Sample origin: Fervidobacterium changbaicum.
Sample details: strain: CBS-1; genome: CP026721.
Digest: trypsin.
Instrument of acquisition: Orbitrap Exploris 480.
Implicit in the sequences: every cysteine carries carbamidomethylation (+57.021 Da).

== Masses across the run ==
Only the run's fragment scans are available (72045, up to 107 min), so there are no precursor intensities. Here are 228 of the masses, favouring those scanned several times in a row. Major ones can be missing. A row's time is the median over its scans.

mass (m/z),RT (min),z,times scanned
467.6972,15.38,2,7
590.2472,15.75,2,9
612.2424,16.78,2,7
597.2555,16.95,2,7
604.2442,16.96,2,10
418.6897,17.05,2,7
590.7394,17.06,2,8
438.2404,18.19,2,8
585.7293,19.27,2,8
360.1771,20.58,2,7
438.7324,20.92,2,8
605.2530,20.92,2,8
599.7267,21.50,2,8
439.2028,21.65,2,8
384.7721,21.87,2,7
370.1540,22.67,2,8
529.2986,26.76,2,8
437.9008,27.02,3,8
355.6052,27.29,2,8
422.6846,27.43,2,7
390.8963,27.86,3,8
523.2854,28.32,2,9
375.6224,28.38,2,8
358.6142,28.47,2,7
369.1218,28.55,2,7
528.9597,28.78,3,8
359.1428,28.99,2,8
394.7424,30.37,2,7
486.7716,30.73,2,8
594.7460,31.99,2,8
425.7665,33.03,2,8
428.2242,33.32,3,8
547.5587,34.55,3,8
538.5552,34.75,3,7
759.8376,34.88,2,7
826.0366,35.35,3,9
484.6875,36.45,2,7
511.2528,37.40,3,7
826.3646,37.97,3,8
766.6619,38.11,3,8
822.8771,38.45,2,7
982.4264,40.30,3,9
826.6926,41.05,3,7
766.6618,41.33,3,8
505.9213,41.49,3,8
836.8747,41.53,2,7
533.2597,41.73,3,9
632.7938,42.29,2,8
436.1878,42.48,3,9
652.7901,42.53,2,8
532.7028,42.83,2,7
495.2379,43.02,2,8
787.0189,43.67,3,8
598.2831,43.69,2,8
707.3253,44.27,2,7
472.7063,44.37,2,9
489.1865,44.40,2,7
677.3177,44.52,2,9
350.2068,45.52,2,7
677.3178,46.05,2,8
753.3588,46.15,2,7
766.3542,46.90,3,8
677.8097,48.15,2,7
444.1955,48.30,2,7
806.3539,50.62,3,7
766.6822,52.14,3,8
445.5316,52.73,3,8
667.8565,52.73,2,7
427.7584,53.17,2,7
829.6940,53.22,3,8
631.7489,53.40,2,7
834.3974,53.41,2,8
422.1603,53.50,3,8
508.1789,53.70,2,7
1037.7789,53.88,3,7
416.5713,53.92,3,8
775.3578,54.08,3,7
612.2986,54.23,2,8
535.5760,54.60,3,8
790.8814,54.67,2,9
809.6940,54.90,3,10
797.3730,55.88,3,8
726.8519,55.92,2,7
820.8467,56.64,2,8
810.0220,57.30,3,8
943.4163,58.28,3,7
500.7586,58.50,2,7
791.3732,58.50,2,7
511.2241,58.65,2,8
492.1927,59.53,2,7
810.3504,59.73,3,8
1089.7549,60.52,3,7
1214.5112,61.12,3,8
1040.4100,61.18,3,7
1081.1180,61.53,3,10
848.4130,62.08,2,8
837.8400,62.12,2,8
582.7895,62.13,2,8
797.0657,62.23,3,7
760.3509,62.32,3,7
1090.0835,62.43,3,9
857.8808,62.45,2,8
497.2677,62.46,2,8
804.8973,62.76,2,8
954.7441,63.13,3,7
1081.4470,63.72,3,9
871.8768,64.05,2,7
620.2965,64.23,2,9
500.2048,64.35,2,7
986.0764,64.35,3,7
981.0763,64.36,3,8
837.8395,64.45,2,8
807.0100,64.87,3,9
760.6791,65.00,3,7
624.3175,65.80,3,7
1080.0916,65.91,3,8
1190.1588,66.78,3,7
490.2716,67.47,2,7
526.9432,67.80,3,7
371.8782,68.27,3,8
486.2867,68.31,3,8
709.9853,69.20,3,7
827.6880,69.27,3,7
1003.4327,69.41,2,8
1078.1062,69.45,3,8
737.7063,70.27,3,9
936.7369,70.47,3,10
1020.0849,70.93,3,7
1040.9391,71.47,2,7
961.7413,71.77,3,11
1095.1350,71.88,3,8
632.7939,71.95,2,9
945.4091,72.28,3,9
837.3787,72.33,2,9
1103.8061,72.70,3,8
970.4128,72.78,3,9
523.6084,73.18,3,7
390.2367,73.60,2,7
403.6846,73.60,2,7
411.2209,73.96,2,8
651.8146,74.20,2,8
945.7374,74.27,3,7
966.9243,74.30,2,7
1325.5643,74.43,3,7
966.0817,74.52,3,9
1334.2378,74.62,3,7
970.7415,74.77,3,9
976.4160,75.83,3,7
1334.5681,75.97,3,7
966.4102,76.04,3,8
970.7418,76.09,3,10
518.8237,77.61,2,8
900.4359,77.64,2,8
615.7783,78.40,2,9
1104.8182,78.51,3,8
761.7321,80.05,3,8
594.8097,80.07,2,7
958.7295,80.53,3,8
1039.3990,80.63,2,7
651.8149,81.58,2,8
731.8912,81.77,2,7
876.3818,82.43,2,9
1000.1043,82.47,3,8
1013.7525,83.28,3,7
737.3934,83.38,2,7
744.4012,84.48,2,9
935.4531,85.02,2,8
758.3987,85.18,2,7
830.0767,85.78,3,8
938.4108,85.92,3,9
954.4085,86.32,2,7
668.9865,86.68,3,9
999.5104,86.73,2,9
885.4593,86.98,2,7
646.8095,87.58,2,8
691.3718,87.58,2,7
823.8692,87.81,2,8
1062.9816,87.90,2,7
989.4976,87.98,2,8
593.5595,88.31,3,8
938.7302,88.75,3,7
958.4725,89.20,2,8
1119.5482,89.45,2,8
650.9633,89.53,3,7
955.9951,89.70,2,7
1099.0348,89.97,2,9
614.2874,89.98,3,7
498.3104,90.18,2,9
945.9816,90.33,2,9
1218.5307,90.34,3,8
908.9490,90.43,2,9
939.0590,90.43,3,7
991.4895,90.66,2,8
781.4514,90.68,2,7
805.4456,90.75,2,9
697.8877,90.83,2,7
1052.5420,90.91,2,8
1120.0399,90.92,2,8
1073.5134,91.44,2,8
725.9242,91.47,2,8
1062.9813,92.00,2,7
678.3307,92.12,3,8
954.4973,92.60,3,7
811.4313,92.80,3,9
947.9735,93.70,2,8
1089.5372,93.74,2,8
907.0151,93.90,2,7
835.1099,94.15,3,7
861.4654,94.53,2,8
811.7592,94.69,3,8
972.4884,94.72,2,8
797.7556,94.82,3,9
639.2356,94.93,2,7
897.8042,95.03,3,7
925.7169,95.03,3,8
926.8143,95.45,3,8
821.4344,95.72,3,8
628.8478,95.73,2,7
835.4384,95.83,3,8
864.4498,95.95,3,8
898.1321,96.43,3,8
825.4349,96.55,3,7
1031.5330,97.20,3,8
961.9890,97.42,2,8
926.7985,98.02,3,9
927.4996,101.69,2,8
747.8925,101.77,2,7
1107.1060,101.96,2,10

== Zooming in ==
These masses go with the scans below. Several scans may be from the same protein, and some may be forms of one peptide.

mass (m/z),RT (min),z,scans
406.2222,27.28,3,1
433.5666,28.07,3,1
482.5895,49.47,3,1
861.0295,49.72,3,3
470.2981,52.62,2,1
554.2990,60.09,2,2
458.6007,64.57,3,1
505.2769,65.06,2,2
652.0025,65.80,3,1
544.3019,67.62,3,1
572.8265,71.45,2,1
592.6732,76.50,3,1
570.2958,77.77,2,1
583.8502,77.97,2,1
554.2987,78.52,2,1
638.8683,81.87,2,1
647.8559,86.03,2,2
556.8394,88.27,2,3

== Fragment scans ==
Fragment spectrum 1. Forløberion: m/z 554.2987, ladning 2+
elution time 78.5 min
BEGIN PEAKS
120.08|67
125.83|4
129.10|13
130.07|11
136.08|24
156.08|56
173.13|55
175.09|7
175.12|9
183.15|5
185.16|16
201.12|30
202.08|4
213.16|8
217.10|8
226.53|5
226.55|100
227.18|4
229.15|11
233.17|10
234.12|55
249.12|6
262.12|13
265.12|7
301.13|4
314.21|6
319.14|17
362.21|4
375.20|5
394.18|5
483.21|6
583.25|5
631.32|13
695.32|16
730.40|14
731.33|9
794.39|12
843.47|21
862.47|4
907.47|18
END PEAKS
ID: TVLVM(ox)EMIR
Match confidence: possible, 55%
Not ruled out: TVLVMEM(ox)IR, possible, 45%
The doubt is over which residue is modified.
Protein: ATP synthase subunit beta (atpD, A0ABX5QTU6)
Assignments, taking the likeliest candidate: y1 at 175.12, y5 at 695.32, y6 at 794.39, y7 at 907.47, b2 at 201.12, b3 at 314.21, y5-CH4SO at 631.32, y7-CH4SO at 843.47, a2 at 173.13

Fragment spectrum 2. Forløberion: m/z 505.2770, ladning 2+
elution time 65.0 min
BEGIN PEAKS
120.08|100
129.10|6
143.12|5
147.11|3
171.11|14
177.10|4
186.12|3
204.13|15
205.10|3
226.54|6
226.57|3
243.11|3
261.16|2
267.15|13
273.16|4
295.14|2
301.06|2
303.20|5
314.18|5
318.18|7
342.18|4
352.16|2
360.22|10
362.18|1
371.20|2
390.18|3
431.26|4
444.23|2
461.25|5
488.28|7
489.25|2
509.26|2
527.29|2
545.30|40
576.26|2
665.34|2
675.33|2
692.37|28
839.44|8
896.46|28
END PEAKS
ID: IGFFGGAGVGK
Match confidence: confident, 99%
Not ruled out: none
Protein: ATP synthase subunit beta (atpD, A0ABX5QTU6)
Assignments: y1 at 147.11, y2 at 204.13, y3 at 303.20, y4 at 360.22, y5 at 431.26, y6 at 488.28, y7 at 545.30, y7^2 at 273.16, y8 at 692.37, y9 at 839.44, y10 at 896.46, b2 at 171.11, b3 at 318.18, y1-H2O at 129.10, y2-H2O at 186.12, a2 at 143.12, int GF-CO at 177.10, int GF at 205.10, int GGAG at 243.11, int FF-CO at 267.15, int FF at 295.14, int GFF at 352.16, Imm-F at 120.08

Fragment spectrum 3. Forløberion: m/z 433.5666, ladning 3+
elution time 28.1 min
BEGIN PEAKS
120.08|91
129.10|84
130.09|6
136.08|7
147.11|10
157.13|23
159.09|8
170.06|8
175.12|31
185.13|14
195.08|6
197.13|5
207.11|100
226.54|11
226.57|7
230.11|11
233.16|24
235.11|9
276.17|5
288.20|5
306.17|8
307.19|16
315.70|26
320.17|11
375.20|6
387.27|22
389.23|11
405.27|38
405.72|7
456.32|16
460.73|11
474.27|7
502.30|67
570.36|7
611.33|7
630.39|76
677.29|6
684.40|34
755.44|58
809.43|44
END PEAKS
ID: FLTQPTHVAER
Match confidence: confident, 99%
Not ruled out: none
Protein: ATP synthase subunit beta (atpD, A0ABX5QTU6)
Assignments: y1 at 175.12, y3 at 375.20, y4 at 474.27, y5 at 611.33, y5^2 at 306.17, y7 at 809.43, y8-NH3^2 at 460.73, a2 at 233.16, Imm-F at 120.08

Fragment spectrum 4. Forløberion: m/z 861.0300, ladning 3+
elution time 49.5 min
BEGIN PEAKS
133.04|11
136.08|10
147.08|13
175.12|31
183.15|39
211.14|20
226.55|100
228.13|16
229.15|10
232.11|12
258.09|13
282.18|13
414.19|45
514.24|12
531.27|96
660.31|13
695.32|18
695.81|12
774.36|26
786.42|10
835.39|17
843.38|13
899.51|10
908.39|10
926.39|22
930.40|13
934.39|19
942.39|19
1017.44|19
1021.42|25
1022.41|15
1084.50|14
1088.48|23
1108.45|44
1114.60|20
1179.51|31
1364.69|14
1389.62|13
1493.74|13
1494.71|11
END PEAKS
ID: no reliable match

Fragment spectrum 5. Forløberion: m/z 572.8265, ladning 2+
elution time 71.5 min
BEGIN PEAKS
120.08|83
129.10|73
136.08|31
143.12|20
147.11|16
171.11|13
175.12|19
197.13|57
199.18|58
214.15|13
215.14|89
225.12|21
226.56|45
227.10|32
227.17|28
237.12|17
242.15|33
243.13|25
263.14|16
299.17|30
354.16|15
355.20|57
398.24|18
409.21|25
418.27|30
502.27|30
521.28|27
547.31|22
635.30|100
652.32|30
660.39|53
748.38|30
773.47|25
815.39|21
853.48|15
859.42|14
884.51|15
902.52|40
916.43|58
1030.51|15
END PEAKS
ID: EIEILETGLK
Match confidence: confident, 99%
Not ruled out: none
Protein: ATP synthase subunit beta (atpD, A0ABX5QTU6)
Assignments: y1 at 147.11, y4 at 418.27, y5 at 547.31, y6 at 660.39, y7 at 773.47, y8 at 902.52, b2 at 243.13, y1-H2O at 129.10, y8-H2O at 884.51, b2-H2O at 225.12, b3-H2O at 354.16, a2 at 215.14

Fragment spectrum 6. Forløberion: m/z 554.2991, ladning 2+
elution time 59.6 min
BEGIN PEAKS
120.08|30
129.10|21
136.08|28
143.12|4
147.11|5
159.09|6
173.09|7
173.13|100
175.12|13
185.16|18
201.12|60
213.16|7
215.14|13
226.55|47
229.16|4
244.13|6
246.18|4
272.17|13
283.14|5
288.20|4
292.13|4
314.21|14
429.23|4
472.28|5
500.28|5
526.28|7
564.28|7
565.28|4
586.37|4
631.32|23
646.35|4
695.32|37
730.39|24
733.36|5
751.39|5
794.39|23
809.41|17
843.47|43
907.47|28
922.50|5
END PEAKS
ID: TVLVMEM(ox)IR
Match confidence: probable, 95%
Not ruled out: none
Protein: ATP synthase subunit beta (atpD, A0ABX5QTU6)
Assignments: y1 at 175.12, y2 at 288.20, y4 at 564.28, y5 at 695.32, y6 at 794.39, y7 at 907.47, b2 at 201.12, b3 at 314.21, y4-CH4SO at 500.28, y5-CH4SO at 631.32, y6-CH4SO at 730.39, y7-CH4SO at 843.47, a2 at 173.13, int VL-CO at 185.16, int VL at 213.16

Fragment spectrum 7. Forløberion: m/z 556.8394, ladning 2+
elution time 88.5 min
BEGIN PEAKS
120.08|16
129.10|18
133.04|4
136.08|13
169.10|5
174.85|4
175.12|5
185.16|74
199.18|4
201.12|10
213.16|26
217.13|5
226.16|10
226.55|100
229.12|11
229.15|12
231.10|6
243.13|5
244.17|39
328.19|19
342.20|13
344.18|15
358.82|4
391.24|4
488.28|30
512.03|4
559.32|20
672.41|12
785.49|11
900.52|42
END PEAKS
ID: VIDLLAPFPK
Match confidence: confident, 99%
Not ruled out: none
Protein: ATP synthase subunit beta (atpD, A0ABX5QTU6)
Assignments: y2 at 244.17, y3 at 391.24, y4 at 488.28, y5 at 559.32, y6 at 672.41, y7 at 785.49, y8 at 900.52, b2 at 213.16, b3 at 328.19, y1-H2O at 129.10, y2-H2O at 226.16, a2 at 185.16, int AP at 169.10, int ID-CO at 201.12, int ID at 229.12, int IDL at 342.20, Imm-F at 120.08

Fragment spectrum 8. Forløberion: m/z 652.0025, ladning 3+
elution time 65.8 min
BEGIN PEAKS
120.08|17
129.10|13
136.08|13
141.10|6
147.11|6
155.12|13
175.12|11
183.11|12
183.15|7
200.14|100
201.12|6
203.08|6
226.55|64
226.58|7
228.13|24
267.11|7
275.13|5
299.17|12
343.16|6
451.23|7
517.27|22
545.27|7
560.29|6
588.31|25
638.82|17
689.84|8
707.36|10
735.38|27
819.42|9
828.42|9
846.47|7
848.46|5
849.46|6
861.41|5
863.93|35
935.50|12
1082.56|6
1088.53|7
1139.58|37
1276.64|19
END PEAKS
ID: NIAIEHHGFSIFAGVGER
Match confidence: confident, 99%
Not ruled out: none
Protein: ATP synthase subunit beta (atpD, A0ABX5QTU6)
Assignments: y1 at 175.12, y5 at 517.27, y6 at 588.31, y7 at 735.38, y8 at 848.46, y9 at 935.50, y10 at 1082.56, y11 at 1139.58, y12 at 1276.64, y12^2 at 638.82, y13^2 at 707.36, y15^2 at 828.42, y16^2 at 863.93, b2 at 228.13, b3 at 299.17, y15-H2O^2 at 819.42, b10-H2O at 1088.53, b10-NH3^2 at 545.27, a2 at 200.14, int SI-H2O at 183.11, int SI at 201.12, int EH at 267.11, int HH at 275.13, int GVGE at 343.16, int AIEH at 451.23, Imm-F at 120.08

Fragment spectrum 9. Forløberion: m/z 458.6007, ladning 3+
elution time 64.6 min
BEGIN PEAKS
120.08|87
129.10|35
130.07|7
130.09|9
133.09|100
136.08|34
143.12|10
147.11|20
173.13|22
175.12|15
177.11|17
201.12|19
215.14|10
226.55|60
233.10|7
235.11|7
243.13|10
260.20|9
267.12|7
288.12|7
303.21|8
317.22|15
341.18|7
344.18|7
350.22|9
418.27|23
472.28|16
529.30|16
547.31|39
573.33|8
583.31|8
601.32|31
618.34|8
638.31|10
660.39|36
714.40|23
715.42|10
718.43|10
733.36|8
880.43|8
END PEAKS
Against scan 5, the neutral mass is about 229.14 Da heavier. Shared peaks include scan 5's y1, y4, y5 and y6. Shifted by that mass: that scan's b2 to 472.28 (b4 here).
ID: KTEIEILETGLK
Match confidence: confident, 99%
Not ruled out: none
Protein: ATP synthase subunit beta (atpD, A0ABX5QTU6)
Assignments: y1 at 147.11, y2 at 260.20, y3 at 317.22, y4 at 418.27, y5 at 547.31, y6 at 660.39, b4 at 472.28, b5 at 601.32, b6 at 714.40, b9^2 at 529.30, y1-H2O at 129.10, y1-NH3 at 130.09, y4-NH3^2 at 201.12, b3-H2O at 341.18, b5-H2O at 583.31, int ETG at 288.12, int TEI at 344.18

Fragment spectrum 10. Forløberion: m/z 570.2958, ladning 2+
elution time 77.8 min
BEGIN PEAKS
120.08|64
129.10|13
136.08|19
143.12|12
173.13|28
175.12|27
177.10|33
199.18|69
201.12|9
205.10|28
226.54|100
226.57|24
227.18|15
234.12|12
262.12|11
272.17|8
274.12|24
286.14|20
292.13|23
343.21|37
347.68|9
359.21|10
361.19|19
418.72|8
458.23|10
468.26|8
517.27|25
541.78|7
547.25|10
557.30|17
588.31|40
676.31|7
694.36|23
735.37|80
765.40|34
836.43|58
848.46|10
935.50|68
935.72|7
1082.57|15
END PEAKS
Against scan 8, the neutral mass is about 814.41 Da lighter. Recurring here: scan 8's y1, y5, y6, y7, y8, y9 and y10.
ID: GFSIFAGVGER
Match confidence: confident, 99%
Not ruled out: none
Protein: ATP synthase subunit beta (atpD, A0ABX5QTU6)
Assignments: y1 at 175.12, y3 at 361.19, y5 at 517.27, y6 at 588.31, y7 at 735.37, y8 at 848.46, y9 at 935.50, y9^2 at 468.26, y10 at 1082.57, y10^2 at 541.78, b2 at 205.10, b3 at 292.13, b9 at 836.43, y6-NH3^2 at 286.14, b3-H2O at 274.12, a2 at 177.10, int SI-CO at 173.13, int SI at 201.12, Imm-F at 120.08

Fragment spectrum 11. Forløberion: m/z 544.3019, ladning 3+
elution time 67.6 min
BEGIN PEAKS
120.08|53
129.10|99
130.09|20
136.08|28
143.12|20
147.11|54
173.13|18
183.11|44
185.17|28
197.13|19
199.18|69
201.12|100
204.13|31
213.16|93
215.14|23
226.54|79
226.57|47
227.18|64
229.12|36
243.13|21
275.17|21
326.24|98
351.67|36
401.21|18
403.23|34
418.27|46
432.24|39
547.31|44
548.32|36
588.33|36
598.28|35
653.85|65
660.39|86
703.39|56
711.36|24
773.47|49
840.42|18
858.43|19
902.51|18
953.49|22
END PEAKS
Compared with scan 9, this peptide measures about 257.10 Da heavier. Recurring here: scan 9's y1, y4, y5 and y6. Moved by the same mass: scan 9's b5 to 858.43 (b7 here).
ID: EQKTEIEILETGLK
Match confidence: probable, 90%
Not ruled out: none
Protein: ATP synthase subunit beta (atpD, A0ABX5QTU6)
Assignments: y1 at 147.11, y4 at 418.27, y5 at 547.31, y6 at 660.39, y7 at 773.47, y8 at 902.51, b7 at 858.43, y1-H2O at 129.10, y1-NH3 at 130.09, y4-NH3^2 at 201.12, b5-H2O at 598.28, b6-H2O at 711.36, b7-H2O at 840.42, b8-H2O at 953.49

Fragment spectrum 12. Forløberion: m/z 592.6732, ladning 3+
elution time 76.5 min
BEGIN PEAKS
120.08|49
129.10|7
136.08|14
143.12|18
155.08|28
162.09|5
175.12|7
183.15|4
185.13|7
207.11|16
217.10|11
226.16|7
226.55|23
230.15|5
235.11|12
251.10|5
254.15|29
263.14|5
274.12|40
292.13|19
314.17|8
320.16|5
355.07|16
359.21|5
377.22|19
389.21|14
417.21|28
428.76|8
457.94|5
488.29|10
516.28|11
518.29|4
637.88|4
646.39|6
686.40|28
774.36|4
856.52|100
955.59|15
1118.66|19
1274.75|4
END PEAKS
ID: FSGIPGVYVPIKETIR
Match confidence: confident, 99%
Not ruled out: none
Protein: ATP synthase subunit beta (atpD, A0ABX5QTU6)
Assignments: y1 at 175.12, y4 at 518.29, y5 at 646.39, y7 at 856.52, y7^2 at 428.76, y8 at 955.59, y9 at 1118.66, y11 at 1274.75, y11^2 at 637.88, y12^2 at 686.40, b2 at 235.11, b3 at 292.13, b2-H2O at 217.10, b3-H2O at 274.12, a2 at 207.11, int PG at 155.08, int PGV at 254.15, int VY at 263.14, int GVY at 320.16, int PGVY at 417.21, int PGVYV at 516.28, Imm-F at 120.08, Imm-Y at 136.08

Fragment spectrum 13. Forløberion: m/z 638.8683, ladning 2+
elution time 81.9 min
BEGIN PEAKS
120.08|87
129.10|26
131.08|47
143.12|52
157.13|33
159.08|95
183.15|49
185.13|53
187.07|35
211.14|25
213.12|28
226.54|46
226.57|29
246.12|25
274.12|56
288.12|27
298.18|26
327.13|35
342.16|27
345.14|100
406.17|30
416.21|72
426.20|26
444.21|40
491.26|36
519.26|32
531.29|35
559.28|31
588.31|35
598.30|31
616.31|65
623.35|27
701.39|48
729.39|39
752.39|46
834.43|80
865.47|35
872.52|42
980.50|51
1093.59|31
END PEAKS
ID: FSGIPGVYVPIK
Match confidence: possible, 60%
Not ruled out: something else, possible, 40%
Protein: ATP synthase subunit beta (atpD, A0ABX5QTU6), if the peptide is right
Assignments: y8 at 872.52, b6 at 559.28, y1-H2O at 129.10, b3-H2O at 274.12, a6 at 531.29, Imm-F at 120.08

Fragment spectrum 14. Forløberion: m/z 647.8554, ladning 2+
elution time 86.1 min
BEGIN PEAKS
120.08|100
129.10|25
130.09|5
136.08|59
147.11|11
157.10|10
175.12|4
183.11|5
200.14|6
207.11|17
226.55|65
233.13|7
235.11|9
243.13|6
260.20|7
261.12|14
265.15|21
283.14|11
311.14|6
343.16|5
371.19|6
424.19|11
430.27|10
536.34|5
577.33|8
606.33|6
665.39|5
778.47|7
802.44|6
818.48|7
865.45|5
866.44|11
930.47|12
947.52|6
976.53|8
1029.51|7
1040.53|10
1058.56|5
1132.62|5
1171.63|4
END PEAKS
ID: SFIELQFPVSK
Match confidence: confident, 99%
Not ruled out: none
Protein: DUF1156 domain-containing protein (CBS1_02840, A0ABX5QR28)
Assignments: y1 at 147.11, y4 at 430.27, y5 at 577.33, y7 at 818.48, y8 at 947.52, b2 at 235.11, b7 at 865.45, y1-H2O at 129.10, y1-NH3 at 130.09, a2 at 207.11, int ELQ at 371.19, Imm-F at 120.08

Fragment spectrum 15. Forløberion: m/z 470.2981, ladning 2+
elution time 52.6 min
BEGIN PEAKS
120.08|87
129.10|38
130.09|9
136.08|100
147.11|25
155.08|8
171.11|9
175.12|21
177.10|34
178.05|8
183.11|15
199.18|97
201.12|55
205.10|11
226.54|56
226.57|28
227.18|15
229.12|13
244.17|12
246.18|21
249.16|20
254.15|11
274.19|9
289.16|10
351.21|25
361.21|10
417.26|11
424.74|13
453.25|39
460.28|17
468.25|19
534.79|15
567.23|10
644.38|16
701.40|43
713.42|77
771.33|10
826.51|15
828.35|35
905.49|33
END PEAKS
ID: IIGPVVDVK
Match confidence: confident, 99%
Not ruled out: none
Protein: ATP synthase subunit beta (atpD, A0ABX5QTU6)
Assignments: y1 at 147.11, y2 at 246.18, y3 at 361.21, y4 at 460.28, y7 at 713.42, y8 at 826.51, b2 at 227.18, y1-H2O at 129.10, y1-NH3 at 130.09, a2 at 199.18, int GPV at 254.15
Apparently also in the isolation window: EVLYGFGGGIKGGR, charge 3, m/z 470.59; its peaks: y1 at 175.12, b2 at 229.12, y3 at 289.16, y4 at 417.26, y7 at 644.38, y8 at 701.40, y10 at 905.49

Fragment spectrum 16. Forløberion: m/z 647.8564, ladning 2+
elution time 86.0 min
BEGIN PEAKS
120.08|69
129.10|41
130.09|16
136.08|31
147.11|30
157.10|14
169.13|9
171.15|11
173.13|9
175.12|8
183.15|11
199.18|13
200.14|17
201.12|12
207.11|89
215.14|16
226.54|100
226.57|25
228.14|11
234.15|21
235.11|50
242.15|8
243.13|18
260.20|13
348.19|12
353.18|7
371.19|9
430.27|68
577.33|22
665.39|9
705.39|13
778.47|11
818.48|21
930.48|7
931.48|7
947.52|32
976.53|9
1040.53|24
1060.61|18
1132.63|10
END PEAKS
The same precursor as scan 14 and at about the same time. The peaks in common include that scan's b2, y1, y4, y5, y7 and y8.
ID: SFIELQFPVSK
Match confidence: confident, 99%
Not ruled out: none
Protein: DUF1156 domain-containing protein (CBS1_02840, A0ABX5QR28)
Assignments: y1 at 147.11, y2 at 234.15, y4 at 430.27, y5 at 577.33, y6 at 705.39, y7 at 818.48, y8 at 947.52, y9 at 1060.61, b2 at 235.11, b3 at 348.19, y1-H2O at 129.10, y1-NH3 at 130.09, a2 at 207.11, int IE-CO at 215.14, int LQ at 242.15, int IE at 243.13, Imm-F at 120.08

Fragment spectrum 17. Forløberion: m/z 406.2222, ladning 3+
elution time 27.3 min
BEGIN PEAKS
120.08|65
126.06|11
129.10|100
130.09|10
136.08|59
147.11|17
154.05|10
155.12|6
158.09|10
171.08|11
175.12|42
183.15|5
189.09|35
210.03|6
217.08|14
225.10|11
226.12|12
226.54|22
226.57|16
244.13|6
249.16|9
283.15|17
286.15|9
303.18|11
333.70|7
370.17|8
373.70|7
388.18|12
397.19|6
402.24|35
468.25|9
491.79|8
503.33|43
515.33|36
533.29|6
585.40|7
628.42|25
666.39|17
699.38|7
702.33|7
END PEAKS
ID: SEEDKLIVQR
Match confidence: confident, 99%
Not ruled out: none
Protein: ATP synthase subunit beta (atpD, A0ABX5QTU6)
Assignments: y1 at 175.12, y2 at 303.18, y3 at 402.24, y4 at 515.33, y5 at 628.42, b2 at 217.08, b6 at 702.33, y1-NH3 at 158.09, y2-NH3 at 286.15, y8-H2O^2 at 491.79, a2 at 189.09

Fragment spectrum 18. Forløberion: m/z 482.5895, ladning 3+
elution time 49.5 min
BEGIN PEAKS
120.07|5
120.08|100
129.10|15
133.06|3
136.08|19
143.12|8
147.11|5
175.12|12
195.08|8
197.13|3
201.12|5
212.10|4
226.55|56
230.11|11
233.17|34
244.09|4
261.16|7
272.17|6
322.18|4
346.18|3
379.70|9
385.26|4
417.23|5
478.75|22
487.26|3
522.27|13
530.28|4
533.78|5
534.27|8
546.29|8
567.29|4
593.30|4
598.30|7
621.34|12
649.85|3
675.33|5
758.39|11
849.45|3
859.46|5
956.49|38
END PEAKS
Compared with scan 3, the neutral mass is about 147.07 Da heavier. Shifted by that mass, divided by the ion's charge: scan 3's y1 to 322.18 (y2 here), y3 to 522.27 (y4 here), y4 to 621.34 (y5 here), y5 to 758.39 (y6 here), y5^2 to 379.70 (y6^2 here).
ID: FLTQPTHVAERF
Match confidence: confident, 99%
Not ruled out: none
Protein: ATP synthase subunit beta (atpD, A0ABX5QTU6)
Assignments: y2 at 322.18, y4 at 522.27, y5 at 621.34, y6 at 758.39, y6^2 at 379.70, y7 at 859.46, y8 at 956.49, y8^2 at 478.75, y10^2 at 593.30, y11^2 at 649.85, b2 at 261.16, y9-H2O^2 at 533.78, y9-NH3^2 at 534.27, a2 at 233.17, int TQ-H2O at 212.10, int TQ at 230.11, Imm-F at 120.08

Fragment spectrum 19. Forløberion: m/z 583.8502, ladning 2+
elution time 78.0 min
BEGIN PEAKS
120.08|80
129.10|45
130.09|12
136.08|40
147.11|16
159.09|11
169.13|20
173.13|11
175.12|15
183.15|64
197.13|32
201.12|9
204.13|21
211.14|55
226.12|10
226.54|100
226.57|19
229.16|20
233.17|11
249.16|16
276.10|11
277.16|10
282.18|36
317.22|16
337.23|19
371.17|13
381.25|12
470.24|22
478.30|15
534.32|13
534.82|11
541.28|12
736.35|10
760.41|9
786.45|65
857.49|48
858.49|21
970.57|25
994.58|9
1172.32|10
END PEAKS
ID: VPLAPSWVIGK
Match confidence: confident, 99%
Not ruled out: none
Protein: DUF1156 domain-containing protein (CBS1_02840, A0ABX5QR28)
Assignments: y1 at 147.11, y2 at 204.13, y3 at 317.22, y7 at 786.45, y8 at 857.49, y9 at 970.57, y10^2 at 534.32, b2 at 197.13, b4 at 381.25, b5 at 478.30, y1-H2O at 129.10, y1-NH3 at 130.09, a2 at 169.13, int PLA at 282.18, int PSW at 371.17, int PSWV at 470.24, Imm-W at 159.09

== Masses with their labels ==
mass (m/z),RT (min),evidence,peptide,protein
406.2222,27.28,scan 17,SEEDKLIVQR,atpD
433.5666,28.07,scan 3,FLTQPTHVAER,atpD
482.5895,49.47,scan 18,FLTQPTHVAERF,atpD
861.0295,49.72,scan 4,unknown,-
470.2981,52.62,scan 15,IIGPVVDVK,atpD
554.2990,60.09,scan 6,TVLVMEM(ox)IR,atpD
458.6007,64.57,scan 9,KTEIEILETGLK,atpD
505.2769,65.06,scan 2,IGFFGGAGVGK,atpD
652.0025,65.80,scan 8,NIAIEHHGFSIFAGVGER,atpD
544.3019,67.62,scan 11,EQKTEIEILETGLK,atpD
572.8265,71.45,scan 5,EIEILETGLK,atpD
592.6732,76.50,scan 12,FSGIPGVYVPIKETIR,atpD
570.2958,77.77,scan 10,GFSIFAGVGER,atpD
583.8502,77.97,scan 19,VPLAPSWVIGK,DUF1156 domain-containing protein (A0ABX5QR28)
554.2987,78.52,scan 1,TVLVM(ox)EMIR (site uncertain),atpD
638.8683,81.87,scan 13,FSGIPGVYVPIK (uncertain),"atpD, if the peptide is right"
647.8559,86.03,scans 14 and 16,SFIELQFPVSK,DUF1156 domain-containing protein (A0ABX5QR28)
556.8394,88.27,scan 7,VIDLLAPFPK,atpD

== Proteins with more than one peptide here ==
- Scans 1, 2, 3, 5, 6, 7, 8, 9, 10, 11, 12, 15, 17 and 18: 13 peptides of ATP synthase subunit beta (atpD, A0ABX5QTU6). These scans cover residues 12-20, 124-147, 151-188, 390-399 and 406-432 of its 472 residues. Scan 13 may belong here too.
- Scans 14, 16 and 19: 2 peptides of DUF1156 domain-containing protein (CBS1_02840, A0ABX5QR28). These scans cover residues 7-17 and 290-300 of its 962 residues.